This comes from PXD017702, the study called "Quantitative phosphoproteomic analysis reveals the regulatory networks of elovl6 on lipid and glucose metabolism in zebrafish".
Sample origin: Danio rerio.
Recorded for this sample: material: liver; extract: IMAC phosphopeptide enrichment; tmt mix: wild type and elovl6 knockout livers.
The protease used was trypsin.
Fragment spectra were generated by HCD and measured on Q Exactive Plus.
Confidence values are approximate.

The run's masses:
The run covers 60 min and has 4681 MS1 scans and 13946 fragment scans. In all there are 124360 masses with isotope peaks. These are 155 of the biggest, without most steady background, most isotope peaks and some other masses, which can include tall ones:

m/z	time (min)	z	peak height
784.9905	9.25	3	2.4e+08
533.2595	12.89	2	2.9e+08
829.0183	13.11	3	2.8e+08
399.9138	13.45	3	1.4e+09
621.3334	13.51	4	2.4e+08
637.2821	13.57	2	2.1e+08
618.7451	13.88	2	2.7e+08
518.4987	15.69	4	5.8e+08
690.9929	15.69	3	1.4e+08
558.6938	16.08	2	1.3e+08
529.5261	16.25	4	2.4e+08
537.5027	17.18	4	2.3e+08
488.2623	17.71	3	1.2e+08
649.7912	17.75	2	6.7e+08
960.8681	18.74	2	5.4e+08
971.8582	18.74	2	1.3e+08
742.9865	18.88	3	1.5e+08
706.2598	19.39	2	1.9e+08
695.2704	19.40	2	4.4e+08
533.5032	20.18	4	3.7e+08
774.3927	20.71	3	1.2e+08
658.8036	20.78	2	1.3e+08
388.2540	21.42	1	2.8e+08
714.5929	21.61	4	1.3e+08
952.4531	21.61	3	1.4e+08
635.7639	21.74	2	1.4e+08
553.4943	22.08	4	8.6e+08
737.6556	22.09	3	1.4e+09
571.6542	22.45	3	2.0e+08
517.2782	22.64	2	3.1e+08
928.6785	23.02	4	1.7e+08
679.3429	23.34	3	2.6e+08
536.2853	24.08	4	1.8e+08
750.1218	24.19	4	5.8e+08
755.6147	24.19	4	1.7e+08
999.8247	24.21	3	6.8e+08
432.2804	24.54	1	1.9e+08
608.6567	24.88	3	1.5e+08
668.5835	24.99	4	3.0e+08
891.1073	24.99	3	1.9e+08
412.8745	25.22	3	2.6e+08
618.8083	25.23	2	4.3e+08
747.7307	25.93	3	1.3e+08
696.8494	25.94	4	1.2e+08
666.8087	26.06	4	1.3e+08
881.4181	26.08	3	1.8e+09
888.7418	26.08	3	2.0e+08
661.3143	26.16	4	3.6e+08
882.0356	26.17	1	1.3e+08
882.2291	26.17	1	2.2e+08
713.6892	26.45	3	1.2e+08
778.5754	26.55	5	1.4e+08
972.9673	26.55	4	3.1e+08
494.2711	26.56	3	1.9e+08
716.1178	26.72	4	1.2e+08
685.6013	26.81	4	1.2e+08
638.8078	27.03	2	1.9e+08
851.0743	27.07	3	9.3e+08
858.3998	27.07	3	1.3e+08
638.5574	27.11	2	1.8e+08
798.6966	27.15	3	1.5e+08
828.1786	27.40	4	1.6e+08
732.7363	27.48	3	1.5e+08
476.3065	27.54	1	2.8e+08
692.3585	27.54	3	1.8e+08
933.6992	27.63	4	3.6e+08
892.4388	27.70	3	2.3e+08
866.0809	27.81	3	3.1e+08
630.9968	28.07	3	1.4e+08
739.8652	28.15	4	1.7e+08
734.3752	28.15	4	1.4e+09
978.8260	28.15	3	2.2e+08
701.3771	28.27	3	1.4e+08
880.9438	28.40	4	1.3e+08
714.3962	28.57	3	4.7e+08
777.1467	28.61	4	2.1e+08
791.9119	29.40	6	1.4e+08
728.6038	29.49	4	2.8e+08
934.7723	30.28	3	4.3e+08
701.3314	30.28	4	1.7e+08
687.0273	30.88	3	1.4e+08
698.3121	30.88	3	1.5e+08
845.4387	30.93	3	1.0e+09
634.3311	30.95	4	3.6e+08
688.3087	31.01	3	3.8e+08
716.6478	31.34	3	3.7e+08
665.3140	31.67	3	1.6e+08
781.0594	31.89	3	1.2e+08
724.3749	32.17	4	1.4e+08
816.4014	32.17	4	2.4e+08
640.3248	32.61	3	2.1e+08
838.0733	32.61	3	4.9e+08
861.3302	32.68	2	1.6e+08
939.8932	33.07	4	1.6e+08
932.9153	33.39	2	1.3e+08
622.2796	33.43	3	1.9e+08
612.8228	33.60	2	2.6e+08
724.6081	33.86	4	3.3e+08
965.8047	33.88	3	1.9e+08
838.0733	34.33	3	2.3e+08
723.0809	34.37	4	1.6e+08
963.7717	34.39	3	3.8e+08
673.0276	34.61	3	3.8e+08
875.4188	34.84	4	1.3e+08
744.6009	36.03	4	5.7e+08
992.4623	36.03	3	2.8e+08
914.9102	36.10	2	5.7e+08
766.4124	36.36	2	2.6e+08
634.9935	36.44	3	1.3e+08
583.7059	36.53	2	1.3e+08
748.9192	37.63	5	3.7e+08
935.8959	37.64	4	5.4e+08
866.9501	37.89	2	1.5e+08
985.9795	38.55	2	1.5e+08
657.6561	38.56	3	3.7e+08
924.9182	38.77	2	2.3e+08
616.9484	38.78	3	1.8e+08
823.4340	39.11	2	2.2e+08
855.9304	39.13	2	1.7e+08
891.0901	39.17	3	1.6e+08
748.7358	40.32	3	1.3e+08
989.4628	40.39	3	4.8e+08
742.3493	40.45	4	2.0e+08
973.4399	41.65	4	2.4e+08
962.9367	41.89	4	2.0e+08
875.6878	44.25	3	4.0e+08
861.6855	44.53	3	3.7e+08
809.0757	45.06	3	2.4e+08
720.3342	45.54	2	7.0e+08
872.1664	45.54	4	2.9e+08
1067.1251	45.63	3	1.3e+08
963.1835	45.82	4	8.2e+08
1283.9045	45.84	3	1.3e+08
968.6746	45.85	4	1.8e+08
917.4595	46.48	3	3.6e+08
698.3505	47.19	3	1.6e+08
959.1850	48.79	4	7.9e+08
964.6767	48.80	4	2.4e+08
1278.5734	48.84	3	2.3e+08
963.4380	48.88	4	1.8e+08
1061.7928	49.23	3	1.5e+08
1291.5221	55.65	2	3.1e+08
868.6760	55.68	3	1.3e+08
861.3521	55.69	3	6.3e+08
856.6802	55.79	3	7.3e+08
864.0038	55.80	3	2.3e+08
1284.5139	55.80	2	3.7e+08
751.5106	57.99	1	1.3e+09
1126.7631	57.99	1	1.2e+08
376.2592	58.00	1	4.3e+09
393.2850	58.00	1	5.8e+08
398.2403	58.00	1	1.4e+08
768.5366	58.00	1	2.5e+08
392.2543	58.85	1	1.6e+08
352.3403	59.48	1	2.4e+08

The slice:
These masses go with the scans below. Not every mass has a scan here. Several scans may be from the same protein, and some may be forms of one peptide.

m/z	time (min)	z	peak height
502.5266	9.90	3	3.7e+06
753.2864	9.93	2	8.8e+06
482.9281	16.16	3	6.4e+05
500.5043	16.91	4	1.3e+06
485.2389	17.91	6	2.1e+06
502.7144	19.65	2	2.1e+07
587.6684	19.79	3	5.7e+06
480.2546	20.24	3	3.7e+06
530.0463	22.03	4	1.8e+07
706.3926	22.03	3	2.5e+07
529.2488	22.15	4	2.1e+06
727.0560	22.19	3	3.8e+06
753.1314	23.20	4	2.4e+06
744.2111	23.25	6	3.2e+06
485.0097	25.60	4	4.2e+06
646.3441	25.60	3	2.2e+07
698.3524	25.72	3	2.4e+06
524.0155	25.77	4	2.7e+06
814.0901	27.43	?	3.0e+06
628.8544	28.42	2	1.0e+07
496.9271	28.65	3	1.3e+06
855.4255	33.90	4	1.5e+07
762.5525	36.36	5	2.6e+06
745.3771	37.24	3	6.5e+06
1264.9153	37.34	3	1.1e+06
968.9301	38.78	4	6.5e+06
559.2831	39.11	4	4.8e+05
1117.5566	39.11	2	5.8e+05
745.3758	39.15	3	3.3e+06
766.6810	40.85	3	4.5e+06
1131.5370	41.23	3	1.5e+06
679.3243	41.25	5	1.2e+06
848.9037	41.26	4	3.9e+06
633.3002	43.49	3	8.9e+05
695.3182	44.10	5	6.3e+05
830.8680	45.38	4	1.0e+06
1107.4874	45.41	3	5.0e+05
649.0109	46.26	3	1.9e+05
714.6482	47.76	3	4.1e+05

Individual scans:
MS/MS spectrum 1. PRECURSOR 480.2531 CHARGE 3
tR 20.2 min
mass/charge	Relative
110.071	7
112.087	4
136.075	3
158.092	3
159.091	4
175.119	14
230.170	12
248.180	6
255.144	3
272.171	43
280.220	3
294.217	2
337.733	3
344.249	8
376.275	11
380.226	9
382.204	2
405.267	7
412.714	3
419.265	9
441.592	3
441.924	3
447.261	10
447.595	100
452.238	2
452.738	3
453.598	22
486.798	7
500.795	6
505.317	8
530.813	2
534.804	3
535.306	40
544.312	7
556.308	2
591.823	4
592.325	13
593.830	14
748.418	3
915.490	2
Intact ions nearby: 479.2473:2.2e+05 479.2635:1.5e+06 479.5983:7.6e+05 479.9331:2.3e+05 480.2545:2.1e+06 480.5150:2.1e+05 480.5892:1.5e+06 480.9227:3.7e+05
Sequence: [TMT6plex]-K[TMT6plex]SYYS[Phospho]PR
Match confidence: 0.80
Alternatives: none in contention
Peak assignments: {"175.119": "y1", "272.171": "y2", "294.217": "b1++", "337.733": "b2++", "419.265": "b3++", "500.795": "b4++", "158.092": "y1-NH3", "255.144": "y2-NH3", "535.306": "b5-H3PO4++", "447.595": "precursor-H3PO4+++", "112.087": "imm R-NH3", "136.075": "imm Y", "230.170": "whole tag"}

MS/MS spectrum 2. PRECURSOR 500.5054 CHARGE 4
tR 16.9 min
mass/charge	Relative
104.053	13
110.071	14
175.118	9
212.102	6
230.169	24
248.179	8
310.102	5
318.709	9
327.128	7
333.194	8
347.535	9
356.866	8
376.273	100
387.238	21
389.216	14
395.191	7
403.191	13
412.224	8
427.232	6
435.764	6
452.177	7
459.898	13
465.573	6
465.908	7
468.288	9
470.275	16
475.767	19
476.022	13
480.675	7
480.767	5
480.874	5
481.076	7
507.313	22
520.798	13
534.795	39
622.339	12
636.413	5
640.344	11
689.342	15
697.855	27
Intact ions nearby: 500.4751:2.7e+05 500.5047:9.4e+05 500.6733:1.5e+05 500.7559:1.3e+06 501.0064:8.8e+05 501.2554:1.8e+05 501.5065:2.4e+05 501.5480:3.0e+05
Sequence: [TMT6plex]-LHRHPS[Phospho]EPNDMK[TMT6plex]
Match confidence: 0.99
Alternatives: none in contention
Peak assignments: {"376.273": "y1", "507.313": "y2", "622.339": "y3", "636.413": "b3", "318.709": "b3++", "387.238": "b4++", "435.764": "b5++", "470.275": "b6-H3PO4++", "534.795": "b7-H3PO4++", "640.344": "b9-H3PO4++", "697.855": "b10-H3PO4++", "212.102": "int(PN)", "327.128": "int(PND)", "104.053": "imm M", "110.071": "imm H", "230.169": "whole tag"}

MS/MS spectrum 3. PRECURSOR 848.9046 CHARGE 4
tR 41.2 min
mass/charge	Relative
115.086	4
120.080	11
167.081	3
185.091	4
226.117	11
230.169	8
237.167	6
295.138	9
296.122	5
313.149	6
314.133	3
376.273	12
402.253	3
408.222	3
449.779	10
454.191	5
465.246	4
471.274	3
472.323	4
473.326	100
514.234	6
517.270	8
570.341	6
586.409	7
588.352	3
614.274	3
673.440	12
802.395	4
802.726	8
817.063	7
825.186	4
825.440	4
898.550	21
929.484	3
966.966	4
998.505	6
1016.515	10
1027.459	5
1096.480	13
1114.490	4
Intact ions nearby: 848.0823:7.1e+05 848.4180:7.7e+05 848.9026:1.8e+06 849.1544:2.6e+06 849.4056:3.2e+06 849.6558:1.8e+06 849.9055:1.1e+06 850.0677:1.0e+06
Sequence: [TMT6plex]-TASVS[Phospho]SNASPSEGTAAMGNFGC[Carbamidomethyl]TPQSLPK[TMT6plex]
Match confidence: 0.45
Alternatives: [TMT6plex]-TASVSS[Phospho]NASPSEGTAAMGNFGC[Carbamidomethyl]TPQSLPK[TMT6plex] (prob. 0.30); [TMT6plex]-TAS[Phospho]VSSNASPSEGTAAMGNFGC[Carbamidomethyl]TPQSLPK[TMT6plex] (prob. 0.10)
The doubt is over which residue is modified.
Peak assignments for the leading candidate: {"376.273": "y1", "473.326": "y2", "237.167": "y2++", "586.409": "y3", "673.440": "y4", "898.550": "y6", "449.779": "y6++", "402.253": "b2", "588.352": "b4", "1027.459": "b8", "1114.490": "b9", "471.274": "b3-H2O", "570.341": "b4-H2O", "929.484": "b8-H3PO4", "1016.515": "b9-H3PO4", "1096.480": "b9-H2O", "167.081": "int(SP-H2O)", "185.091": "int(SP)", "226.117": "int(PQ)", "295.138": "int(PQS-H2O)", "296.122": "int(PSE-H2O)", "313.149": "int(PQS)", "314.133": "int(PSE)", "120.080": "imm F", "230.169": "whole tag"}

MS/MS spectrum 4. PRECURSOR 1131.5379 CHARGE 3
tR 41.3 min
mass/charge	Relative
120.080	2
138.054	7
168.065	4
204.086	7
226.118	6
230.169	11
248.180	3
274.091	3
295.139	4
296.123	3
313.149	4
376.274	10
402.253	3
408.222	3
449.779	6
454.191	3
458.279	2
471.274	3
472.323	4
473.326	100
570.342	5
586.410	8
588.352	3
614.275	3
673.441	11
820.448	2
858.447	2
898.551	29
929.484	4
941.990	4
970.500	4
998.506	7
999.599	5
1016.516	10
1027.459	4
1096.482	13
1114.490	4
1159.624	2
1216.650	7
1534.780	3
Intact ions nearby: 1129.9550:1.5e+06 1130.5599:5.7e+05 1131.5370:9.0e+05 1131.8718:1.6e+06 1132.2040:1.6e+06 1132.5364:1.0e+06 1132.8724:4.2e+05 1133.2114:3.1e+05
Sequence: [TMT6plex]-TASVS[Phospho]SNASPSEGTAAMGNFGC[Carbamidomethyl]TPQSLPK[TMT6plex]
Match confidence: 0.50
Alternatives: [TMT6plex]-TASVSS[Phospho]NASPSEGTAAMGNFGC[Carbamidomethyl]TPQSLPK[TMT6plex] (prob. 0.40); [TMT6plex]-TAS[Phospho]VSSNASPSEGTAAMGNFGC[Carbamidomethyl]TPQSLPK[TMT6plex] (prob. 0.10)
The doubt is over which residue is modified.
Peak assignments for the leading candidate: {"376.274": "y1", "473.326": "y2", "586.410": "y3", "673.441": "y4", "898.551": "y6", "449.779": "y6++", "999.599": "y7", "1159.624": "y8", "1216.650": "y9", "1534.780": "y12", "402.253": "b2", "588.352": "b4", "1027.459": "b8", "1114.490": "b9", "471.274": "b3-H2O", "570.342": "b4-H2O", "858.447": "b7-H3PO4", "929.484": "b8-H3PO4", "1016.516": "b9-H3PO4", "1096.482": "b9-H2O", "226.118": "int(PQ)", "295.139": "int(PQS-H2O)", "313.149": "int(PQS)", "120.080": "imm F", "230.169": "whole tag"}

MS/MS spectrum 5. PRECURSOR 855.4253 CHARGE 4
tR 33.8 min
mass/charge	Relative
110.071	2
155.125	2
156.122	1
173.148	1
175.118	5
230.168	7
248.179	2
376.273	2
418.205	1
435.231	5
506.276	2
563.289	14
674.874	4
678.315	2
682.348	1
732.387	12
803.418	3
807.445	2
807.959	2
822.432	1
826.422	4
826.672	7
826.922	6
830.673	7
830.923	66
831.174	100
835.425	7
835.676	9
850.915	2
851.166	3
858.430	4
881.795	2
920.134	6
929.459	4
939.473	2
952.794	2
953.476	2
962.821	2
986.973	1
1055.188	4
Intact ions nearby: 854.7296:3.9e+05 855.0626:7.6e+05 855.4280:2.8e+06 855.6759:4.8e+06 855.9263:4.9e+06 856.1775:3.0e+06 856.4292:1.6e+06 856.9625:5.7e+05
Sequence: [TMT6plex]-FEQELK[TMT6plex]DDHDEVSS[Phospho]VK[TMT6plex]SDGAPYR
Match confidence: 0.30
Alternatives: [TMT6plex]-FEQELK[TMT6plex]DDHDEVS[Phospho]SVK[TMT6plex]SDGAPYR (prob. 0.30); [TMT6plex]-FEQELK[TMT6plex]DDHDEVSSVK[TMT6plex]S[Phospho]DGAPYR (prob. 0.30)
The doubt is over which residue is modified.
Peak assignments for the leading candidate: {"175.118": "y1", "435.231": "y3", "563.289": "y5", "678.315": "y6", "506.276": "b2", "674.874": "b7++", "732.387": "b8++", "858.430": "b10++", "952.794": "b18+++", "418.205": "y3-NH3", "803.418": "y13-H3PO4++", "929.459": "y15-H3PO4++", "986.973": "y16-H3PO4++", "830.923": "precursor-H3PO4++++", "850.915": "precursor-H2O++++", "851.166": "precursor-NH3++++", "110.071": "imm H", "230.168": "whole tag", "831.174": "precursor-H3PO4++++ iso1"}

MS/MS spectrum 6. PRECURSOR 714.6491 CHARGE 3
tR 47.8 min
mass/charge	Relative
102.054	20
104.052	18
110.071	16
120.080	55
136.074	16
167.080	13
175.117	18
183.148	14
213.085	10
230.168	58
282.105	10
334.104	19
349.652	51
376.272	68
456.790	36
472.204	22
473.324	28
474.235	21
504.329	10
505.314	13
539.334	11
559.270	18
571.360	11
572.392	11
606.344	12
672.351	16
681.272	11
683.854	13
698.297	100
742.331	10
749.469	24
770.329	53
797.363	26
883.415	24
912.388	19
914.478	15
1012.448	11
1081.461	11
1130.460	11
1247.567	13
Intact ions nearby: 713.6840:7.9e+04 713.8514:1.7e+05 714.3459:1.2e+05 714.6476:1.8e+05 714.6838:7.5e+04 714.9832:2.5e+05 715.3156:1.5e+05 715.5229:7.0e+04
Sequence: [TMT6plex]-MS[Phospho]EIIESMDVPEHC[Carbamidomethyl]R
Match confidence: 0.99
Alternatives: none in contention
Peak assignments: {"175.117": "y1", "472.204": "y3", "698.297": "y5", "349.652": "y5++", "797.363": "y6", "912.388": "y7", "1130.460": "y9", "770.329": "b4", "883.415": "b5", "1012.448": "b6", "681.272": "y5-NH3", "559.270": "b3-H3PO4", "672.351": "b4-H3PO4", "914.478": "b6-H3PO4", "1247.567": "b9-H3PO4", "742.331": "a4", "334.104": "int(SMD)", "102.054": "imm E", "104.052": "imm M", "110.071": "imm H", "230.168": "whole tag"}

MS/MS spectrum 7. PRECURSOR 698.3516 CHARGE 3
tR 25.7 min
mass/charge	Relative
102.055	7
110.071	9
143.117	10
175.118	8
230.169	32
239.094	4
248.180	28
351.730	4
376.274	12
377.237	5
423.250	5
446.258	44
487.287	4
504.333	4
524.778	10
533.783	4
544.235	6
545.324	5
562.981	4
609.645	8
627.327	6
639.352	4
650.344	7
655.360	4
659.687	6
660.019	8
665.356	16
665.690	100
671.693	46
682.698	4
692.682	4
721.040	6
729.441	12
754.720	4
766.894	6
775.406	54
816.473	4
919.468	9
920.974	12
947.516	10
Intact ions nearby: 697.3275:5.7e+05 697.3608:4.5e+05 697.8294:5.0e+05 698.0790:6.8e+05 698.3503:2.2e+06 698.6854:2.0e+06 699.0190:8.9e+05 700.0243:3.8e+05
Sequence: [TMT6plex]-FS[Phospho]PPRHDMSPQQK[TMT6plex]
Match confidence: 0.99
Alternatives: none in contention
Peak assignments: {"376.274": "y1", "504.333": "y2", "729.441": "y4", "816.473": "y5", "947.516": "y6", "775.406": "y11++", "377.237": "b1", "544.235": "b2", "766.894": "y11-NH3++", "446.258": "b2-H3PO4", "524.778": "b7-H3PO4++", "665.690": "precursor-H3PO4+++", "110.071": "imm H", "230.169": "whole tag"}

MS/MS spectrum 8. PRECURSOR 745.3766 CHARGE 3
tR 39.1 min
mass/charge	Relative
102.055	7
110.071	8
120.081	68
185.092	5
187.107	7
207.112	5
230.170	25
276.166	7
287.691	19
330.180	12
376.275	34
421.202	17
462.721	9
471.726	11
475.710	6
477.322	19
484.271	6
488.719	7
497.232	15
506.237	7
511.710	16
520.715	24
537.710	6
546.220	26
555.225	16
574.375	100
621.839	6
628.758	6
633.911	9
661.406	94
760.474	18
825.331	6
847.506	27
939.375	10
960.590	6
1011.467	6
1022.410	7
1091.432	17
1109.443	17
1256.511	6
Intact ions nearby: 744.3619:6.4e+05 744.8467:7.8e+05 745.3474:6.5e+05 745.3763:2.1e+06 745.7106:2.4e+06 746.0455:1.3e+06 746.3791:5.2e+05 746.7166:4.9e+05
Sequence: [TMT6plex]-QGS[Phospho]EGGNTSFLSVSPTK[TMT6plex]
Match confidence: 0.99
Alternatives: none in contention
Peak assignments: {"376.275": "y1", "477.322": "y2", "574.375": "y3", "287.691": "y3++", "661.406": "y4", "760.474": "y5", "847.506": "y6", "960.590": "y7", "825.331": "b6", "939.375": "b7", "484.271": "b3-H3PO4", "1022.410": "b8-H2O", "1109.443": "b9-H2O", "1256.511": "b10-H2O", "185.092": "int(SP)", "187.107": "int(SV)", "102.055": "imm E", "120.081": "imm F", "230.170": "whole tag"}

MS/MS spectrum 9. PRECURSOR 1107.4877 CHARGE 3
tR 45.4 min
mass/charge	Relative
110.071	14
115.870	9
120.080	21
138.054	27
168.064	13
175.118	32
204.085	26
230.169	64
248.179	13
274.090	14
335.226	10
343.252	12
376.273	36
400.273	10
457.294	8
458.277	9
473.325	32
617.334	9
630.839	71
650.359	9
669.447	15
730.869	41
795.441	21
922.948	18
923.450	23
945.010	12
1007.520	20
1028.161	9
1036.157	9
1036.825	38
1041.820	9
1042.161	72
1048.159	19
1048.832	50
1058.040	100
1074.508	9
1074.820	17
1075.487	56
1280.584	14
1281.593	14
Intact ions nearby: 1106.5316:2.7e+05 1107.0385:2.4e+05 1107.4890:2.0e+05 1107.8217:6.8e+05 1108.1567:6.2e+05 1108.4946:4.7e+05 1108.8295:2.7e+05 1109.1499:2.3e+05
Sequence: [TMT6plex]-LNC[Carbamidomethyl]LSSC[Carbamidomethyl]FS[Phospho]PTADMS[Phospho]PRPDLLQHER
Match confidence: 0.50
Alternatives: [TMT6plex]-LNC[Carbamidomethyl]LS[Phospho]SC[Carbamidomethyl]FSPTADMS[Phospho]PRPDLLQHER (prob. 0.25); [TMT6plex]-LNC[Carbamidomethyl]LSS[Phospho]C[Carbamidomethyl]FSPTADMS[Phospho]PRPDLLQHER (prob. 0.10)
The doubt is over which residue is modified.
Peak assignments for the leading candidate: {"175.118": "y1", "795.441": "y6", "1007.520": "y8", "630.839": "y10++", "343.252": "b1", "457.294": "b2", "730.869": "y12-H3PO4++", "922.948": "y16-H3PO4++", "1280.584": "b9-H3PO4", "1074.820": "precursor-H3PO4+++", "110.071": "imm H", "120.080": "imm F", "230.169": "whole tag", "923.450": "y16-H3PO4++ iso1", "1281.593": "b9-H3PO4 iso1"}

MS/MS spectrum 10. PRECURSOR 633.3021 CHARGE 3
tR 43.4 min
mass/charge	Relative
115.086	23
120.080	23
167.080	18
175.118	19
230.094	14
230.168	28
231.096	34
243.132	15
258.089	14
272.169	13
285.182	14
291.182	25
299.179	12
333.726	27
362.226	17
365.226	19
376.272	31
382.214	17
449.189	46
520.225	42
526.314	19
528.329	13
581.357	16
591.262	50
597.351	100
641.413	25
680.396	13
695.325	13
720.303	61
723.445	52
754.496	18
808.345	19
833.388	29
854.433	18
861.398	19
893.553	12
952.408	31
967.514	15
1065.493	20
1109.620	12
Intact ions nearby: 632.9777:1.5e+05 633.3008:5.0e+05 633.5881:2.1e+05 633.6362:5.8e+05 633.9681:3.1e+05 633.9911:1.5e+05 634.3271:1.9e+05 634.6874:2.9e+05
Sequence: [TMT6plex]-LNS[Phospho]APC[Carbamidomethyl]LLEAAGGC[Carbamidomethyl]R
Match confidence: 0.99
Alternatives: none in contention
Peak assignments: {"175.118": "y1", "449.189": "y4", "520.225": "y5", "591.262": "y6", "720.303": "y7", "833.388": "y8", "695.325": "b4", "952.408": "b6", "1065.493": "b7", "526.314": "b3-H3PO4", "597.351": "b4-H3PO4", "854.433": "b6-H3PO4", "967.514": "b7-H3PO4", "230.094": "int(PC[Carbamidomethyl]-CO)", "243.132": "int(LE)", "258.089": "int(PC[Carbamidomethyl])", "230.168": "whole tag"}

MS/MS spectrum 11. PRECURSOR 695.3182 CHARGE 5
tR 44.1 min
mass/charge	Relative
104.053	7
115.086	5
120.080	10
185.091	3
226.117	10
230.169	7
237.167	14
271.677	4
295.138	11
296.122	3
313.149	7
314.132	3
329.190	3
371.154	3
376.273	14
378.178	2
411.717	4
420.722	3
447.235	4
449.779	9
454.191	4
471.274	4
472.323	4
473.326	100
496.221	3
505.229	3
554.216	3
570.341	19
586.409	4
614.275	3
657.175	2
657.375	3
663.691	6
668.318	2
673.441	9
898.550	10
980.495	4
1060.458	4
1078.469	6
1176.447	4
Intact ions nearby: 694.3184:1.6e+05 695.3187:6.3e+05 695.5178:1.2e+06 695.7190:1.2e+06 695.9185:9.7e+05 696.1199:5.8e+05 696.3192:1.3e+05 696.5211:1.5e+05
Sequence: [TMT6plex]-TAS[Phospho]VSS[Phospho]NASPSEGTAAMGNFGC[Carbamidomethyl]TPQSLPK[TMT6plex]
Match confidence: 0.70
Alternatives: [TMT6plex]-T[Phospho]ASVSS[Phospho]NASPSEGTAAMGNFGC[Carbamidomethyl]TPQSLPK[TMT6plex] (prob. 0.20)
The doubt is over which residue is modified.
Peak assignments for the leading candidate: {"376.273": "y1", "473.326": "y2", "237.167": "y2++", "586.409": "y3", "673.441": "y4", "898.550": "y6", "449.779": "y6++", "668.318": "b4", "471.274": "b3-H3PO4", "570.341": "b4-H3PO4", "657.375": "b5-H3PO4", "1176.447": "b9-H2O", "185.091": "int(SP)", "226.117": "int(PQ)", "295.138": "int(PQS-H2O)", "296.122": "int(PSE-H2O)", "313.149": "int(PQS)", "314.132": "int(PSE)", "371.154": "int(PSEG)", "104.053": "imm M", "120.080": "imm F", "230.169": "whole tag"}

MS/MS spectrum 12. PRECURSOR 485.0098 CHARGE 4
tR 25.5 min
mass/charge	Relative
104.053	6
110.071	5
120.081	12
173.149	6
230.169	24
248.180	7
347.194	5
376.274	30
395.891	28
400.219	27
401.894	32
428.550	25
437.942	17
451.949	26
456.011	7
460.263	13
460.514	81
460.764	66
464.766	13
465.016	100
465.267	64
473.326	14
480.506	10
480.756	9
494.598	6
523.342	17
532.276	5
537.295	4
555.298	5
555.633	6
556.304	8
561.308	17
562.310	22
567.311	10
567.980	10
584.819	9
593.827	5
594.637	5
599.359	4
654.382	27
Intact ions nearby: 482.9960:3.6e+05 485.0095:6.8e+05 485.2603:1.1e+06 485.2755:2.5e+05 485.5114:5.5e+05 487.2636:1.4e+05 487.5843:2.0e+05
Sequence: [TMT6plex]-S[Phospho]K[TMT6plex]EREDMFK[TMT6plex]
Match confidence: 0.99
Alternatives: none in contention
Peak assignments: {"376.274": "y1", "523.342": "y2", "654.382": "y3", "347.194": "b4+++", "428.550": "b6+++", "460.514": "precursor-H3PO4++++", "480.506": "precursor-H2O++++", "480.756": "precursor-NH3++++", "104.053": "imm M", "120.081": "imm F", "230.169": "whole tag", "460.764": "precursor-H3PO4++++ iso1"}

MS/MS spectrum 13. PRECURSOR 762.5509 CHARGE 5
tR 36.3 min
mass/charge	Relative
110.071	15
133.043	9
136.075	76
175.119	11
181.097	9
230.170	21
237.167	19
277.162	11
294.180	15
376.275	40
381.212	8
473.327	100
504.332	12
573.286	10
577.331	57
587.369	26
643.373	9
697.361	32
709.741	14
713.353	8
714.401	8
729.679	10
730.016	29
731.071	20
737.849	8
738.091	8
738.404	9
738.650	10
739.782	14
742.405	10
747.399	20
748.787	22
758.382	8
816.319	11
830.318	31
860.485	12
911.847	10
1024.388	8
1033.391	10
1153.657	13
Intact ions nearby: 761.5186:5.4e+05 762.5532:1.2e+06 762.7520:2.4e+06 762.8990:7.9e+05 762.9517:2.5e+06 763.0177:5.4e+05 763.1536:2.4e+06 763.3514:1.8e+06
Sequence: [TMT6plex]-RSSM[Oxidation]SSSC[Carbamidomethyl]GS[Phospho]SGYYSSSPTLSSSPPVLC[Carbamidomethyl]NPK[TMT6plex]
Match confidence: 0.20
Alternatives: [TMT6plex]-RSSM[Oxidation]SSSC[Carbamidomethyl]GSS[Phospho]GYYSSSPTLSSSPPVLC[Carbamidomethyl]NPK[TMT6plex] (prob. 0.15); [TMT6plex]-RSSM[Oxidation]SSS[Phospho]C[Carbamidomethyl]GSSGYYSSSPTLSSSPPVLC[Carbamidomethyl]NPK[TMT6plex] (prob. 0.15); [TMT6plex]-RSSM[Oxidation]SS[Phospho]SC[Carbamidomethyl]GSSGYYSSSPTLSSSPPVLC[Carbamidomethyl]NPK[TMT6plex] (prob. 0.15)
The doubt is over which residue is modified.
Peak assignments for the leading candidate: {"376.275": "y1", "473.327": "y2", "237.167": "y2++", "587.369": "y3", "747.399": "y4", "860.485": "y5", "1153.657": "y8", "577.331": "y8++", "748.787": "b12++", "830.318": "b13++", "911.847": "b14++", "643.373": "b4-CH4SO", "739.782": "b12-H2O++", "1033.391": "b17-H2O++", "294.180": "int(PPV)", "381.212": "int(SPPV)", "573.286": "int(PTLSSS)", "133.043": "imm C(cam)", "136.075": "imm Y", "230.170": "whole tag"}

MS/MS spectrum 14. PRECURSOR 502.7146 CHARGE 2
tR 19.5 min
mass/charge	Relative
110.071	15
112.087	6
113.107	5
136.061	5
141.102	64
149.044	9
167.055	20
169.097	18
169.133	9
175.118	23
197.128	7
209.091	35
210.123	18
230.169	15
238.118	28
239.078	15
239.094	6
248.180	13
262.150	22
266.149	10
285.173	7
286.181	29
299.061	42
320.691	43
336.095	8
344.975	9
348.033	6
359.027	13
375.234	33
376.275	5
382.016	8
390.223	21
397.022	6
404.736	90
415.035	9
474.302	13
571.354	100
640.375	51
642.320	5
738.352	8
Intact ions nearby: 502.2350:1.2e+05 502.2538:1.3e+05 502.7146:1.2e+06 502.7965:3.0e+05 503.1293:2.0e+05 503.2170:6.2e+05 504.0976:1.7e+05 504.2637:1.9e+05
Sequence: not identified

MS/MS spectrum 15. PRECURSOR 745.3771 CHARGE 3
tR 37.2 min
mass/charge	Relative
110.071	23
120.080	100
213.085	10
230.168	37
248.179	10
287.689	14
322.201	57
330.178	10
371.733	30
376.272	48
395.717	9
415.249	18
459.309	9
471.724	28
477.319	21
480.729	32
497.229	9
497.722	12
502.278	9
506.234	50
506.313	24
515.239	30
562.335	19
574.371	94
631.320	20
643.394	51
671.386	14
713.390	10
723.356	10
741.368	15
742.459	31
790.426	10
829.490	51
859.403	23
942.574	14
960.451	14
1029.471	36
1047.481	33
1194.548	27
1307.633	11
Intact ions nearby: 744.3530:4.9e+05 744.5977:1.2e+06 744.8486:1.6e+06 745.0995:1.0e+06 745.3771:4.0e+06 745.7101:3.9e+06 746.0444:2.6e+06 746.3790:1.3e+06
Same precursor as scan 8, but 2 min earlier. A modification may sit on another residue here, which would move the fragments between the two sites. The peaks in common include scan 8's y1, y2, y3 and y3++.
Sequence: [TMT6plex]-QGSEGGNTSFLSVS[Phospho]PTK[TMT6plex]
Match confidence: 0.99
Alternatives: none in contention
Peak assignments: {"376.272": "y1", "477.319": "y2", "574.371": "y3", "287.689": "y3++", "741.368": "y4", "415.249": "b2", "502.278": "b3", "631.320": "b4", "859.403": "b7", "960.451": "b8", "1047.481": "b9", "1194.548": "b10", "1307.633": "b11", "459.309": "y2-H2O", "643.394": "y4-H3PO4", "723.356": "y4-H2O", "322.201": "y4-H3PO4++", "742.459": "y5-H3PO4", "371.733": "y5-H3PO4++", "829.490": "y6-H3PO4", "942.574": "y7-H3PO4", "1029.471": "b9-H2O", "120.080": "imm F", "230.168": "whole tag"}

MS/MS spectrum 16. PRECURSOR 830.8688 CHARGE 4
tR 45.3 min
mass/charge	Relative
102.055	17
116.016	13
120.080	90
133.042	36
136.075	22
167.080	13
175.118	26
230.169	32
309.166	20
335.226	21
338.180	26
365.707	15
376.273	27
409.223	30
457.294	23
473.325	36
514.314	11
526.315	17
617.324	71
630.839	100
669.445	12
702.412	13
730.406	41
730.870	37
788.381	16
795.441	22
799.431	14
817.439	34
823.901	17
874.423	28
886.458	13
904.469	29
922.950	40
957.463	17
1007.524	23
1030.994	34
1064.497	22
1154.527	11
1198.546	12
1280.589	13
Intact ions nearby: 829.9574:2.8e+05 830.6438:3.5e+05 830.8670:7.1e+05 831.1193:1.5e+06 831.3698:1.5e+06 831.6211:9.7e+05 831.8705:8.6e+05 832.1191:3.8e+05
Sequence: [TMT6plex]-LNC[Carbamidomethyl]LSSC[Carbamidomethyl]FS[Phospho]PTADMS[Phospho]PRPDLLQHER
Match confidence: 0.99
Alternatives: none in contention
Peak assignments: {"175.118": "y1", "795.441": "y6", "1007.524": "y8", "630.839": "y10++", "457.294": "b2", "617.324": "b3", "730.406": "b4", "817.439": "b5", "904.469": "b6", "1064.497": "b7", "730.870": "y12-H3PO4++", "788.381": "y13-H3PO4++", "823.901": "y14-H3PO4++", "874.423": "y15-H3PO4++", "922.950": "y16-H3PO4++", "799.431": "b5-H2O", "886.458": "b6-H2O", "1280.589": "b9-H3PO4", "702.412": "a4", "102.055": "imm E", "120.080": "imm F", "133.042": "imm C(cam)", "230.169": "whole tag"}

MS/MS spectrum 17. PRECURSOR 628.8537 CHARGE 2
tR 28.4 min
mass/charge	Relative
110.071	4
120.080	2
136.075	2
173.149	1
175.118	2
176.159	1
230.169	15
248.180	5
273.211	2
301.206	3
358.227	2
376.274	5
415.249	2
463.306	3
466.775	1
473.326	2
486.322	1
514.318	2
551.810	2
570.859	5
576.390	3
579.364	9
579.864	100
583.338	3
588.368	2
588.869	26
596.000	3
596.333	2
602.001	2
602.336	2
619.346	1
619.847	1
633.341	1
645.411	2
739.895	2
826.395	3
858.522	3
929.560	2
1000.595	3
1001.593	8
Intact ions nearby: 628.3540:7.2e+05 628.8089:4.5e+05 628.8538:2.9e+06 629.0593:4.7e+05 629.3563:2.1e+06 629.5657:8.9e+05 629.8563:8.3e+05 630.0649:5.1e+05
Sequence: [TMT6plex]-AGGVS[Phospho]LSK[TMT6plex]
Match confidence: 0.99
Alternatives: none in contention
Peak assignments: {"376.274": "y1", "463.306": "y2", "576.390": "y3", "301.206": "b1", "358.227": "b2", "415.249": "b3", "514.318": "b4", "645.411": "y4-H3PO4", "858.522": "y7-H3PO4", "583.338": "b5-H3PO4", "273.211": "a1", "486.322": "a4", "579.864": "precursor-H3PO4++", "619.847": "precursor-H2O++", "230.169": "whole tag"}

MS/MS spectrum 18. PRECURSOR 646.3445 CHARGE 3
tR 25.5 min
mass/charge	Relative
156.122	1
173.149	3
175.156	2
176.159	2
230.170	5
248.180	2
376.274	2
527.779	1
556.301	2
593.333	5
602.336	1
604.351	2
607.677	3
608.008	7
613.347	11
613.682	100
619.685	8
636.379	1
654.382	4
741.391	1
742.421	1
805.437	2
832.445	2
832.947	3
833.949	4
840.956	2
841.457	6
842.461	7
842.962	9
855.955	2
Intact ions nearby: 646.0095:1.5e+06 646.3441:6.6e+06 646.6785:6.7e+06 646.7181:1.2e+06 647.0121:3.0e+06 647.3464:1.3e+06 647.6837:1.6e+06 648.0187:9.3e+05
Sequence: [TMT6plex]-S[Phospho]K[TMT6plex]EREDMFK[TMT6plex]
Match confidence: 0.90
Alternatives: none in contention
Peak assignments: {"376.274": "y1", "654.382": "y3", "527.779": "y6++", "593.333": "b6-H3PO4++", "613.682": "precursor-H3PO4+++", "230.170": "whole tag"}

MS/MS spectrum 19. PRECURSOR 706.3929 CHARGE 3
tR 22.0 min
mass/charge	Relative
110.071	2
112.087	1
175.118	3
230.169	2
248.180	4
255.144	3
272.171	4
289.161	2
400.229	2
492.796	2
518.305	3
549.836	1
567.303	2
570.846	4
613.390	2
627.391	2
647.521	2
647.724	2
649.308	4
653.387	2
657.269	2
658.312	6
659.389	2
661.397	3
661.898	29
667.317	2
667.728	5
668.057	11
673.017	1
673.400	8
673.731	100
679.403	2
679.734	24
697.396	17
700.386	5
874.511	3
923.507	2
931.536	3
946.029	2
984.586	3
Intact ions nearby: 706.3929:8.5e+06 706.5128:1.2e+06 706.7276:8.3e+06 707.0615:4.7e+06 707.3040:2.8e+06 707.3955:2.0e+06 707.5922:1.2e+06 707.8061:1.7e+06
Sequence: [TMT6plex]-K[TMT6plex]QGPDRLS[Phospho]PTVQPR
Match confidence: 0.99
Alternatives: none in contention
Peak assignments: {"175.118": "y1", "272.171": "y2", "400.229": "y3", "697.396": "y6", "984.586": "b5", "492.796": "b5++", "570.846": "b6++", "627.391": "b7++", "923.507": "b12++", "255.144": "y2-NH3", "518.305": "y9-H3PO4++", "661.898": "b8-H3PO4++", "874.511": "b12-H3PO4++", "673.731": "precursor-H3PO4+++", "700.386": "precursor-H2O+++", "112.087": "imm R-NH3", "230.169": "whole tag"}

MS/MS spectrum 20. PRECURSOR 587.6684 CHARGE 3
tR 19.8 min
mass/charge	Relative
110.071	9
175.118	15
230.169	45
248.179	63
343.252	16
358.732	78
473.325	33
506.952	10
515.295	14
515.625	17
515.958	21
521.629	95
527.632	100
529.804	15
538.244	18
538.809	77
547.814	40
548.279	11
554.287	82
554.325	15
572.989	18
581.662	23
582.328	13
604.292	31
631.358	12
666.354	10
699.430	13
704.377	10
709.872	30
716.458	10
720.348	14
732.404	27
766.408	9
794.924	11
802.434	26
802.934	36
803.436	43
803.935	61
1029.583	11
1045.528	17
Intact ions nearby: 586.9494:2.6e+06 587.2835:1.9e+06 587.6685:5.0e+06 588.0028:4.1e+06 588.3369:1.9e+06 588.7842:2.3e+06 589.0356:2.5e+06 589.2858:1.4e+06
Sequence: [TMT6plex]-LSSGGTPSEPSK[TMT6plex]R
Match confidence: 0.99
Alternatives: none in contention
Peak assignments: {"175.118": "y1", "716.458": "y4", "358.732": "y4++", "1029.583": "y7", "515.295": "y7++", "666.354": "y11++", "709.872": "y12++", "343.252": "b1", "631.358": "b5", "732.404": "b6", "1045.528": "b9", "699.430": "y4-NH3", "581.662": "precursor-H2O+++", "230.169": "whole tag"}

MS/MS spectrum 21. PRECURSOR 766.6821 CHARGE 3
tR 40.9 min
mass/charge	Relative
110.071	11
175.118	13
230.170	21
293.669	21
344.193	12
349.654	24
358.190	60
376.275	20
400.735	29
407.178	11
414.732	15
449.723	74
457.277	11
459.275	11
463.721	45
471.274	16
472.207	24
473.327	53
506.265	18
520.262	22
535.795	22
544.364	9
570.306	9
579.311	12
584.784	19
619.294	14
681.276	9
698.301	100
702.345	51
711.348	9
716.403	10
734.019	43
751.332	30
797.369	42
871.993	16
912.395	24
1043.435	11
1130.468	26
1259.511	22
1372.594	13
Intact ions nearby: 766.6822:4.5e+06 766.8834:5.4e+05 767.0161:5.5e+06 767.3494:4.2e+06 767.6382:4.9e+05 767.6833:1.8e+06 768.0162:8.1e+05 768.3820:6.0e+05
Compared with scan 6, this peptide measures about 156.10 Da heavier. Shared peaks include that scan's y1, y3, y5, y5++, y6, y7 and y9.
Sequence: [TMT6plex]-RMS[Phospho]EIIESMDVPEHC[Carbamidomethyl]R
Match confidence: 0.99
Alternatives: none in contention
Peak assignments: {"175.118": "y1", "472.207": "y3", "698.301": "y5", "349.654": "y5++", "797.369": "y6", "912.395": "y7", "1043.435": "y8", "1130.468": "y9", "1259.511": "y10", "1372.594": "y11", "407.178": "b4++", "463.721": "b5++", "520.262": "b6++", "584.784": "b7++", "751.332": "b10++", "681.276": "y5-NH3", "293.669": "b3-H3PO4++", "358.190": "b4-H3PO4++", "414.732": "b5-H3PO4++", "471.274": "b6-H3PO4++", "535.795": "b7-H3PO4++", "579.311": "b8-H3PO4++", "619.294": "b8-H2O++", "702.345": "b10-H3PO4++", "734.019": "precursor-H3PO4+++", "110.071": "imm H", "230.170": "whole tag"}

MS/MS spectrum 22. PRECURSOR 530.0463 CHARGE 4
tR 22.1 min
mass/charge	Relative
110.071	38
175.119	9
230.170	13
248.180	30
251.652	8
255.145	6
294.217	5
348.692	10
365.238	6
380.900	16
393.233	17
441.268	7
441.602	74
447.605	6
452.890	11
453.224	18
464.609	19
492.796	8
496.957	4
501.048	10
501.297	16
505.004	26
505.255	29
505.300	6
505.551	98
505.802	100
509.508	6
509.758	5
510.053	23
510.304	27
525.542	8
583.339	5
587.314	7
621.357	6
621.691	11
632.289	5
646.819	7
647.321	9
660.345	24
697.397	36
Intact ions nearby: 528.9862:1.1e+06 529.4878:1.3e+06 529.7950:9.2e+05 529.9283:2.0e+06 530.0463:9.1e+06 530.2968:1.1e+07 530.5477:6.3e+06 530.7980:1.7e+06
Same neutral mass as scan 19, in a different charge state and at about the same time. Recurring here: scan 19's b5++, y1 and y6.
Sequence: [TMT6plex]-K[TMT6plex]QGPDRLS[Phospho]PTVQPR
Match confidence: 0.90
Alternatives: none in contention
Peak assignments: {"175.119": "y1", "697.397": "y6", "294.217": "b1++", "492.796": "b5++", "380.900": "b6+++", "255.145": "y2-NH3", "505.551": "precursor-H3PO4++++", "525.542": "precursor-H2O++++", "230.170": "whole tag", "505.802": "precursor-H3PO4++++ iso1"}

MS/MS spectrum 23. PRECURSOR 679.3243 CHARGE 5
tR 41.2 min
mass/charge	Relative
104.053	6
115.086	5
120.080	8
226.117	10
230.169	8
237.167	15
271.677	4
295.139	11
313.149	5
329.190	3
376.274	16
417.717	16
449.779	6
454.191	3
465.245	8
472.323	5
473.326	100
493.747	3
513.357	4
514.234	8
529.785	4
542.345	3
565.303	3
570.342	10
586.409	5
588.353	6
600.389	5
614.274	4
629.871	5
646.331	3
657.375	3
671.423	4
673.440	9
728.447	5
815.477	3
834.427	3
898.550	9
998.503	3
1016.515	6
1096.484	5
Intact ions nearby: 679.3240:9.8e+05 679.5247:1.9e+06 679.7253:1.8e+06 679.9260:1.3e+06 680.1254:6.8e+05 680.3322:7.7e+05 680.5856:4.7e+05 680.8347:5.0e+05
Sequence: [TMT6plex]-TASVS[Phospho]SNASPSEGTAAMGNFGC[Carbamidomethyl]TPQSLPK[TMT6plex]
Match confidence: 0.60
Alternatives: [TMT6plex]-TASVSS[Phospho]NASPSEGTAAMGNFGC[Carbamidomethyl]TPQSLPK[TMT6plex] (prob. 0.20); [TMT6plex]-TAS[Phospho]VSSNASPSEGTAAMGNFGC[Carbamidomethyl]TPQSLPK[TMT6plex] (prob. 0.05)
The doubt is over which residue is modified.
Peak assignments for the leading candidate: {"376.274": "y1", "473.326": "y2", "237.167": "y2++", "586.409": "y3", "673.440": "y4", "898.550": "y6", "449.779": "y6++", "588.353": "b4", "570.342": "b4-H2O", "657.375": "b5-H3PO4", "1016.515": "b9-H3PO4", "1096.484": "b9-H2O", "226.117": "int(PQ)", "295.139": "int(PQS-H2O)", "313.149": "int(PQS)", "104.053": "imm M", "120.080": "imm F", "230.169": "whole tag"}

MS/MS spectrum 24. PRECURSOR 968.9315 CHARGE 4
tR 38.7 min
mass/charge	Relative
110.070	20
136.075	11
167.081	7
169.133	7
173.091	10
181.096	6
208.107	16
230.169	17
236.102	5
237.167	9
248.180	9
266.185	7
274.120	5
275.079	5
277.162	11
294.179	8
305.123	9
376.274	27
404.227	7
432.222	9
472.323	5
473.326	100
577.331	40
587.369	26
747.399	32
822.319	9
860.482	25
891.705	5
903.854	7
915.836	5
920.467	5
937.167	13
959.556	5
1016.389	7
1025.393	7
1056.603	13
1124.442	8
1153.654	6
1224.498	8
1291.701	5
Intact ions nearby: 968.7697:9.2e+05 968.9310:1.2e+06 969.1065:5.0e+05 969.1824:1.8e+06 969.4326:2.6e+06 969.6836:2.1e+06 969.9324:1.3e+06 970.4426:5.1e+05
Sequence: [TMT6plex]-RSSMSSSC[Carbamidomethyl]GSS[Phospho]GYYSSS[Phospho]PTLSSSPPVLC[Carbamidomethyl]NPK[TMT6plex]
Match confidence: 0.10
Alternatives: [TMT6plex]-RSSMSSSC[Carbamidomethyl]GS[Phospho]SGYYSSS[Phospho]PTLSSSPPVLC[Carbamidomethyl]NPK[TMT6plex] (prob. 0.10); [TMT6plex]-RSSMSS[Phospho]SC[Carbamidomethyl]GSSGYYSSS[Phospho]PTLSSSPPVLC[Carbamidomethyl]NPK[TMT6plex] (prob. 0.10); [TMT6plex]-RSSMSSS[Phospho]C[Carbamidomethyl]GSSGYYSSS[Phospho]PTLSSSPPVLC[Carbamidomethyl]NPK[TMT6plex] (prob. 0.10)
The doubt is over which residue is modified.
Peak assignments for the leading candidate: {"376.274": "y1", "473.326": "y2", "237.167": "y2++", "587.369": "y3", "747.399": "y4", "860.482": "y5", "959.556": "y6", "1056.603": "y7", "1153.654": "y8", "577.331": "y8++", "822.319": "b13++", "903.854": "b14++", "1025.393": "b17-H3PO4++", "1124.442": "b19-H3PO4++", "1224.498": "b21-H3PO4++", "274.120": "int(LC[Carbamidomethyl])", "275.079": "int(C[Carbamidomethyl]N)", "294.179": "int(PPV)", "136.075": "imm Y", "230.169": "whole tag"}

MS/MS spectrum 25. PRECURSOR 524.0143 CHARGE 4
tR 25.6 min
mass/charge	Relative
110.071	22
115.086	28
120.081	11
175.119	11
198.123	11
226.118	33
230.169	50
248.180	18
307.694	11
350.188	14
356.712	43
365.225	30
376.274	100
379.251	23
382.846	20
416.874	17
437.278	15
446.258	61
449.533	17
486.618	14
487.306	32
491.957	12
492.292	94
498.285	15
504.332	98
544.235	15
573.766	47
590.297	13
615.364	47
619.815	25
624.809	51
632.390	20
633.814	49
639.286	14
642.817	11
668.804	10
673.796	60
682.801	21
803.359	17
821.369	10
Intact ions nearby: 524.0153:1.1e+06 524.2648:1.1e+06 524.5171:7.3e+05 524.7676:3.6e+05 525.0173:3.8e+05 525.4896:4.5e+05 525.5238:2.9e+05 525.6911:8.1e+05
Same neutral mass as scan 7, at another charge and at about the same time. Shared peaks include that scan's b2, y1 and y2.
Sequence: [TMT6plex]-FS[Phospho]PPRHDMSPQQK[TMT6plex]
Match confidence: 0.99
Alternatives: none in contention
Peak assignments: {"376.274": "y1", "504.332": "y2", "632.390": "y3", "365.225": "y4++", "544.235": "b2", "573.766": "b7++", "382.846": "b7+++", "639.286": "b8++", "682.801": "b9++", "487.306": "y2-NH3", "615.364": "y3-NH3", "356.712": "y4-NH3++", "446.258": "b2-H3PO4", "590.297": "b8-H3PO4++", "633.814": "b9-H3PO4++", "673.796": "b9-H2O++", "198.123": "int(PQ-CO)", "226.118": "int(PQ)", "110.071": "imm H", "120.081": "imm F", "230.169": "whole tag"}

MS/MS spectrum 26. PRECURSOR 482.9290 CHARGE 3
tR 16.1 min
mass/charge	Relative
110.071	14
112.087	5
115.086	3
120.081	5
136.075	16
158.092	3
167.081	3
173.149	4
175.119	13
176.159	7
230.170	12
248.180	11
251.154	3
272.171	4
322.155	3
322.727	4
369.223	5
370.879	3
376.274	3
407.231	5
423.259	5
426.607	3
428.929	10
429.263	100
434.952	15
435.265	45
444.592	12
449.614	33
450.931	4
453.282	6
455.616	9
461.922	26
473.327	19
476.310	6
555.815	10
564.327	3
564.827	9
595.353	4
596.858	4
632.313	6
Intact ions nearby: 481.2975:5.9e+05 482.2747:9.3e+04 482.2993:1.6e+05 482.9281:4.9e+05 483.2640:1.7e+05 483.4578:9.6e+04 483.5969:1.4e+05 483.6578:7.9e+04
Sequence: none found

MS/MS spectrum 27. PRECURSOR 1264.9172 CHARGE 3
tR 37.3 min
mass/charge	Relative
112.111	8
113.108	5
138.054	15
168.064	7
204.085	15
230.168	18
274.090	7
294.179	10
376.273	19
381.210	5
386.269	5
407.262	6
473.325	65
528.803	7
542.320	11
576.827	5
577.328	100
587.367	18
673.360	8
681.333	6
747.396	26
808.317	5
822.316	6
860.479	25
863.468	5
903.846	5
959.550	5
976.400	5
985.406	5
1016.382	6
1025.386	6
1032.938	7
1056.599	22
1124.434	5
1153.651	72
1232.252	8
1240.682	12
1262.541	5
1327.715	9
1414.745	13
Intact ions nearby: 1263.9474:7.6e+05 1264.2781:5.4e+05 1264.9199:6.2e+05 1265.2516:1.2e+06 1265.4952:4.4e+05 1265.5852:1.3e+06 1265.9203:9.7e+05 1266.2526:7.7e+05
Sequence: [TMT6plex]-RSS[Phospho]MSSSC[Carbamidomethyl]GSSGYYSSSPTLSSSPPVLC[Carbamidomethyl]NPK[TMT6plex]
Match confidence: 0.25
Alternatives: [TMT6plex]-RS[Phospho]SMSSSC[Carbamidomethyl]GSSGYYSSSPTLSSSPPVLC[Carbamidomethyl]NPK[TMT6plex] (prob. 0.20); [TMT6plex]-RSSMSSSC[Carbamidomethyl]GSS[Phospho]GYYSSSPTLSSSPPVLC[Carbamidomethyl]NPK[TMT6plex] (prob. 0.15); [TMT6plex]-RSSMSSSC[Carbamidomethyl]GS[Phospho]SGYYSSSPTLSSSPPVLC[Carbamidomethyl]NPK[TMT6plex] (prob. 0.10)
The doubt is over which residue is modified.
Peak assignments for the leading candidate: {"376.273": "y1", "473.325": "y2", "587.367": "y3", "747.396": "y4", "860.479": "y5", "959.550": "y6", "1056.599": "y7", "528.803": "y7++", "1153.651": "y8", "577.328": "y8++", "1240.682": "y9", "1327.715": "y10", "1414.745": "y11", "863.468": "y14++", "386.269": "b1", "822.316": "b13++", "903.846": "b14++", "542.320": "b3-H3PO4", "673.360": "b4-H3PO4", "985.406": "b17-H3PO4++", "1025.386": "b17-H2O++", "1124.434": "b19-H2O++", "1232.252": "precursor-H3PO4+++", "294.179": "int(PPV)", "381.210": "int(SPPV)", "407.262": "int(PPVL)", "681.333": "int(PPVLC[Carbamidomethyl]N)", "230.168": "whole tag"}

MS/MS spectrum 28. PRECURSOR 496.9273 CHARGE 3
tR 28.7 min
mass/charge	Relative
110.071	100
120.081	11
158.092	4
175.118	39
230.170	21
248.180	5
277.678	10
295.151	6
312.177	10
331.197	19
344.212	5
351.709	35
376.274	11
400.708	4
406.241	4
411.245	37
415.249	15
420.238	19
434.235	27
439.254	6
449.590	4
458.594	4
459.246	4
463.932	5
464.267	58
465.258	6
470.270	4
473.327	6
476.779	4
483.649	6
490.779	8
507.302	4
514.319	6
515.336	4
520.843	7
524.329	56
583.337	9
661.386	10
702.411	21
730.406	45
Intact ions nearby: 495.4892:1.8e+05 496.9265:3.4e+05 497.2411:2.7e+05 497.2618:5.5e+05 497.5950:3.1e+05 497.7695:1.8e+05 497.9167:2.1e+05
Sequence: [TMT6plex]-NAVS[Phospho]FHLVHR
Match confidence: 0.99
Alternatives: none in contention
Peak assignments: {"175.118": "y1", "312.177": "y2", "411.245": "y3", "524.329": "y4", "661.386": "y5", "331.197": "y5++", "344.212": "b1", "415.249": "b2", "514.319": "b3", "158.092": "y1-NH3", "295.151": "y2-NH3", "507.302": "y4-NH3", "583.337": "b4-H3PO4", "730.406": "b5-H3PO4", "434.235": "b6-H3PO4++", "490.779": "b7-H3PO4++", "464.267": "precursor-H3PO4+++", "110.071": "imm H", "120.081": "imm F", "230.170": "whole tag"}

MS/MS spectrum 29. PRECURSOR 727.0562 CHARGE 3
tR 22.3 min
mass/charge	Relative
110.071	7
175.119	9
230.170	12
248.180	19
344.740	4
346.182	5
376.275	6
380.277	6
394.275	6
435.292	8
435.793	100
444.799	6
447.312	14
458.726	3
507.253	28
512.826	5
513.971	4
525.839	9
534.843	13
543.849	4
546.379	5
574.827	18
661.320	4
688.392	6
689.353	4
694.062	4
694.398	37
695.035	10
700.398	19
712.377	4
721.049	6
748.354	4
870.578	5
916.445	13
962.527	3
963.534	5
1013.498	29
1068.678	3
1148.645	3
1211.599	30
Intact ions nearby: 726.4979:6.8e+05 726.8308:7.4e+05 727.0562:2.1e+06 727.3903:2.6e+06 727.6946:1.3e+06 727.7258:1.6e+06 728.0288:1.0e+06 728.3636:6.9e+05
Sequence: [TMT6plex]-TK[TMT6plex]VT[Phospho]PTPPASSGPSSAR
Match confidence: 0.98
Alternatives: none in contention
Peak assignments: {"175.119": "y1", "661.320": "y7", "748.354": "y8", "916.445": "y10", "458.726": "y10++", "1013.498": "y11", "507.253": "y11++", "1211.599": "y13", "344.740": "b2++", "394.275": "b3++", "870.578": "b4-H3PO4", "435.793": "b4-H3PO4++", "1068.678": "b6-H3PO4", "1148.645": "b6-H2O", "534.843": "b6-H3PO4++", "574.827": "b6-H2O++", "694.398": "precursor-H3PO4+++", "721.049": "precursor-H2O+++", "230.170": "whole tag"}

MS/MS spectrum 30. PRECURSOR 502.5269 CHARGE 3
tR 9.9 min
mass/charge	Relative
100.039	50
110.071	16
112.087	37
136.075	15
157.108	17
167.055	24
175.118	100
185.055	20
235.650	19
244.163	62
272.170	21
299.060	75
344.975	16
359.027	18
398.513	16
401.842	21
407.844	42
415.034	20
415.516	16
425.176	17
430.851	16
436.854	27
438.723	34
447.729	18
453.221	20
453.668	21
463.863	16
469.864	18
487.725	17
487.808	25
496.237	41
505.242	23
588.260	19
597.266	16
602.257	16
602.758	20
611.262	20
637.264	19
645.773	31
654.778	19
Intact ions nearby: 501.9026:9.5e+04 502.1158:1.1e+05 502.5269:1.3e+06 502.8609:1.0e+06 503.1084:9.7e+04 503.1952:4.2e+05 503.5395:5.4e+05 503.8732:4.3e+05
Sequence: [Acetyl]-GDS[Phospho]DDEYDRRR
Match confidence: 0.99
Alternatives: none in contention
Peak assignments: {"175.118": "y1", "244.163": "y3++", "447.729": "y6++", "505.242": "y7++", "100.039": "b1", "157.108": "y1-H2O", "235.650": "y3-NH3++", "438.723": "y6-H2O++", "496.237": "y7-H2O++", "597.266": "y9-H3PO4++", "654.778": "y10-H3PO4++", "469.864": "precursor-H3PO4+++", "112.087": "imm R-NH3", "136.075": "imm Y"}

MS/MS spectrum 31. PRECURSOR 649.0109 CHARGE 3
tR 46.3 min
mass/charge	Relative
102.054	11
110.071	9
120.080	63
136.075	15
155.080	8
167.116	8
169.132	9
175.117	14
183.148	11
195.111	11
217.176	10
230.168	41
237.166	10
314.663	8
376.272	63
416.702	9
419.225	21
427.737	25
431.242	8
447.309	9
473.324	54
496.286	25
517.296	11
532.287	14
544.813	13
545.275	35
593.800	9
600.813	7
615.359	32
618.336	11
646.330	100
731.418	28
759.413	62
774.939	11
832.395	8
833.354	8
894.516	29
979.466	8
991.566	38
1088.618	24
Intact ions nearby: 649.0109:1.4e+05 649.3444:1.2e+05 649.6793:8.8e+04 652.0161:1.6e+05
Sequence: [TMT6plex]-SNTNLPPPLS[Phospho]PMVIR
Match confidence: 0.99
Alternatives: none in contention
Peak assignments: {"175.117": "y1", "615.359": "y5", "545.275": "y9++", "593.800": "y10++", "431.242": "b2", "532.287": "b3", "646.330": "b4", "759.413": "b5", "894.516": "y8-H3PO4", "991.566": "y9-H3PO4", "496.286": "y9-H3PO4++", "1088.618": "y10-H3PO4", "544.813": "y10-H3PO4++", "618.336": "a4", "731.418": "a5", "167.116": "int(PP-CO)", "195.111": "int(PP)", "230.168": "whole tag"}

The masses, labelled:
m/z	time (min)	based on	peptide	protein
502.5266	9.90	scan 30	[Acetyl]-GDS[Phospho]DDEYDRRR	srrt
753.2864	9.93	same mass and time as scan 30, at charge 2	[Acetyl]-GDS[Phospho]DDEYDRRR	srrt
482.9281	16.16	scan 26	unknown	-
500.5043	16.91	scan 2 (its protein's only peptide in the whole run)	[TMT6plex]-LHRHPS[Phospho]EPNDMK[TMT6plex]	arhgap32a (rests on one peptide)
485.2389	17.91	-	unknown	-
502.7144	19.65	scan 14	unknown	-
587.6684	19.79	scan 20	[TMT6plex]-LSSGGTPSEPSK[TMT6plex]R	srrt
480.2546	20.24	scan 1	[TMT6plex]-K[TMT6plex]SYYS[Phospho]PR (uncertain)	znf318, if the peptide is right
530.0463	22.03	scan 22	[TMT6plex]-K[TMT6plex]QGPDRLS[Phospho]PTVQPR	prpf4ba
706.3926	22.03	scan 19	[TMT6plex]-K[TMT6plex]QGPDRLS[Phospho]PTVQPR	prpf4ba
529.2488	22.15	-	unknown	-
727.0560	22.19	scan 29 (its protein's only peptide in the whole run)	[TMT6plex]-TK[TMT6plex]VT[Phospho]PTPPASSGPSSAR	sqstm1 (rests on one peptide)
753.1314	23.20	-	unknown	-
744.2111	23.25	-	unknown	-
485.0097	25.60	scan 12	[TMT6plex]-S[Phospho]K[TMT6plex]EREDMFK[TMT6plex]	prpf4ba
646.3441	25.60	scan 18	[TMT6plex]-S[Phospho]K[TMT6plex]EREDMFK[TMT6plex]	prpf4ba
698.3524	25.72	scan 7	[TMT6plex]-FS[Phospho]PPRHDMSPQQK[TMT6plex]	srrt
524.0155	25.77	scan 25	[TMT6plex]-FS[Phospho]PPRHDMSPQQK[TMT6plex]	srrt
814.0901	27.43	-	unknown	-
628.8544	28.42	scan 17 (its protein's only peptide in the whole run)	[TMT6plex]-AGGVS[Phospho]LSK[TMT6plex]	tpst1 (rests on one peptide)
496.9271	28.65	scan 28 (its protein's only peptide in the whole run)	[TMT6plex]-NAVS[Phospho]FHLVHR	ltv1 (rests on one peptide)
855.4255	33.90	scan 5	[TMT6plex]-FEQELK[TMT6plex]DDHDEVSS[Phospho]VK[TMT6plex]SDGAPYR (site uncertain)	larp1
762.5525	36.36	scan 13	[TMT6plex]-RSSM[Oxidation]SSSC[Carbamidomethyl]GS[Phospho]SGYYSSSPTLSSSPPVLC[Carbamidomethyl]NPK[TMT6plex] (only a guess)	deptor, if the peptide is right
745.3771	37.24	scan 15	[TMT6plex]-QGSEGGNTSFLSVS[Phospho]PTK[TMT6plex]	deptor
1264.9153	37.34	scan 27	[TMT6plex]-RSS[Phospho]MSSSC[Carbamidomethyl]GSSGYYSSSPTLSSSPPVLC[Carbamidomethyl]NPK[TMT6plex] (only a guess)	deptor, if the peptide is right
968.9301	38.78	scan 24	[TMT6plex]-RSSMSSSC[Carbamidomethyl]GSS[Phospho]GYYSSS[Phospho]PTLSSSPPVLC[Carbamidomethyl]NPK[TMT6plex] (only a guess)	deptor, if the peptide is right
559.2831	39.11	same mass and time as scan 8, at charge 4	[TMT6plex]-QGS[Phospho]EGGNTSFLSVSPTK[TMT6plex]	deptor
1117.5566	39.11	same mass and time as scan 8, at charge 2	[TMT6plex]-QGS[Phospho]EGGNTSFLSVSPTK[TMT6plex]	deptor
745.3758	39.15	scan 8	[TMT6plex]-QGS[Phospho]EGGNTSFLSVSPTK[TMT6plex]	deptor
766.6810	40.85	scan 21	[TMT6plex]-RMS[Phospho]EIIESMDVPEHC[Carbamidomethyl]R	phyhd1
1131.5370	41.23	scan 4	[TMT6plex]-TASVS[Phospho]SNASPSEGTAAMGNFGC[Carbamidomethyl]TPQSLPK[TMT6plex] (site uncertain)	larp1
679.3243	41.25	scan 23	[TMT6plex]-TASVS[Phospho]SNASPSEGTAAMGNFGC[Carbamidomethyl]TPQSLPK[TMT6plex] (site uncertain)	larp1
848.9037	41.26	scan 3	[TMT6plex]-TASVS[Phospho]SNASPSEGTAAMGNFGC[Carbamidomethyl]TPQSLPK[TMT6plex] (site uncertain)	larp1
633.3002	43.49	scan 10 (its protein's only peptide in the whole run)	[TMT6plex]-LNS[Phospho]APC[Carbamidomethyl]LLEAAGGC[Carbamidomethyl]R	ulk1b (rests on one peptide)
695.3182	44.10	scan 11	[TMT6plex]-TAS[Phospho]VSS[Phospho]NASPSEGTAAMGNFGC[Carbamidomethyl]TPQSLPK[TMT6plex] (site uncertain)	larp1
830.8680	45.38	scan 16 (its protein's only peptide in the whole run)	[TMT6plex]-LNC[Carbamidomethyl]LSSC[Carbamidomethyl]FS[Phospho]PTADMS[Phospho]PRPDLLQHER	ankrd11 (rests on one peptide)
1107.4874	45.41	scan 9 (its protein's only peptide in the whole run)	[TMT6plex]-LNC[Carbamidomethyl]LSSC[Carbamidomethyl]FS[Phospho]PTADMS[Phospho]PRPDLLQHER (site uncertain)	ankrd11 (rests on one peptide)
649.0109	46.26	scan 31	[TMT6plex]-SNTNLPPPLS[Phospho]PMVIR	znf318
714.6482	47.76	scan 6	[TMT6plex]-MS[Phospho]EIIESMDVPEHC[Carbamidomethyl]R	phyhd1

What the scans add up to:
- Scans 3, 4, 5, 11 and 23: 2 peptides of La-related protein 1 isoform X1 (larp1, A0A8M9P457). These scans cover residues 221-243 and 748-776 of its 993 residues.
- Scans 6 and 21: 2 peptides of Phytanoyl-CoA dioxygenase domain-containing protein 1 (phyhd1, Q5U3U0). These scans cover residues 35-50 of its 291 residues.
- Scans 7, 20, 25 and 30: 3 peptides of Serrate RNA effector molecule homolog (srrt, Q66I22). These scans cover residues 2-12, 70-82 and 285-297 of its 896 residues.
- Scans 12, 18, 19 and 22: 2 peptides of Serine/threonine-protein kinase PRP4 homolog (prpf4ba, B0V1K6). These scans cover residues 339-352 and 477-485 of its 986 residues.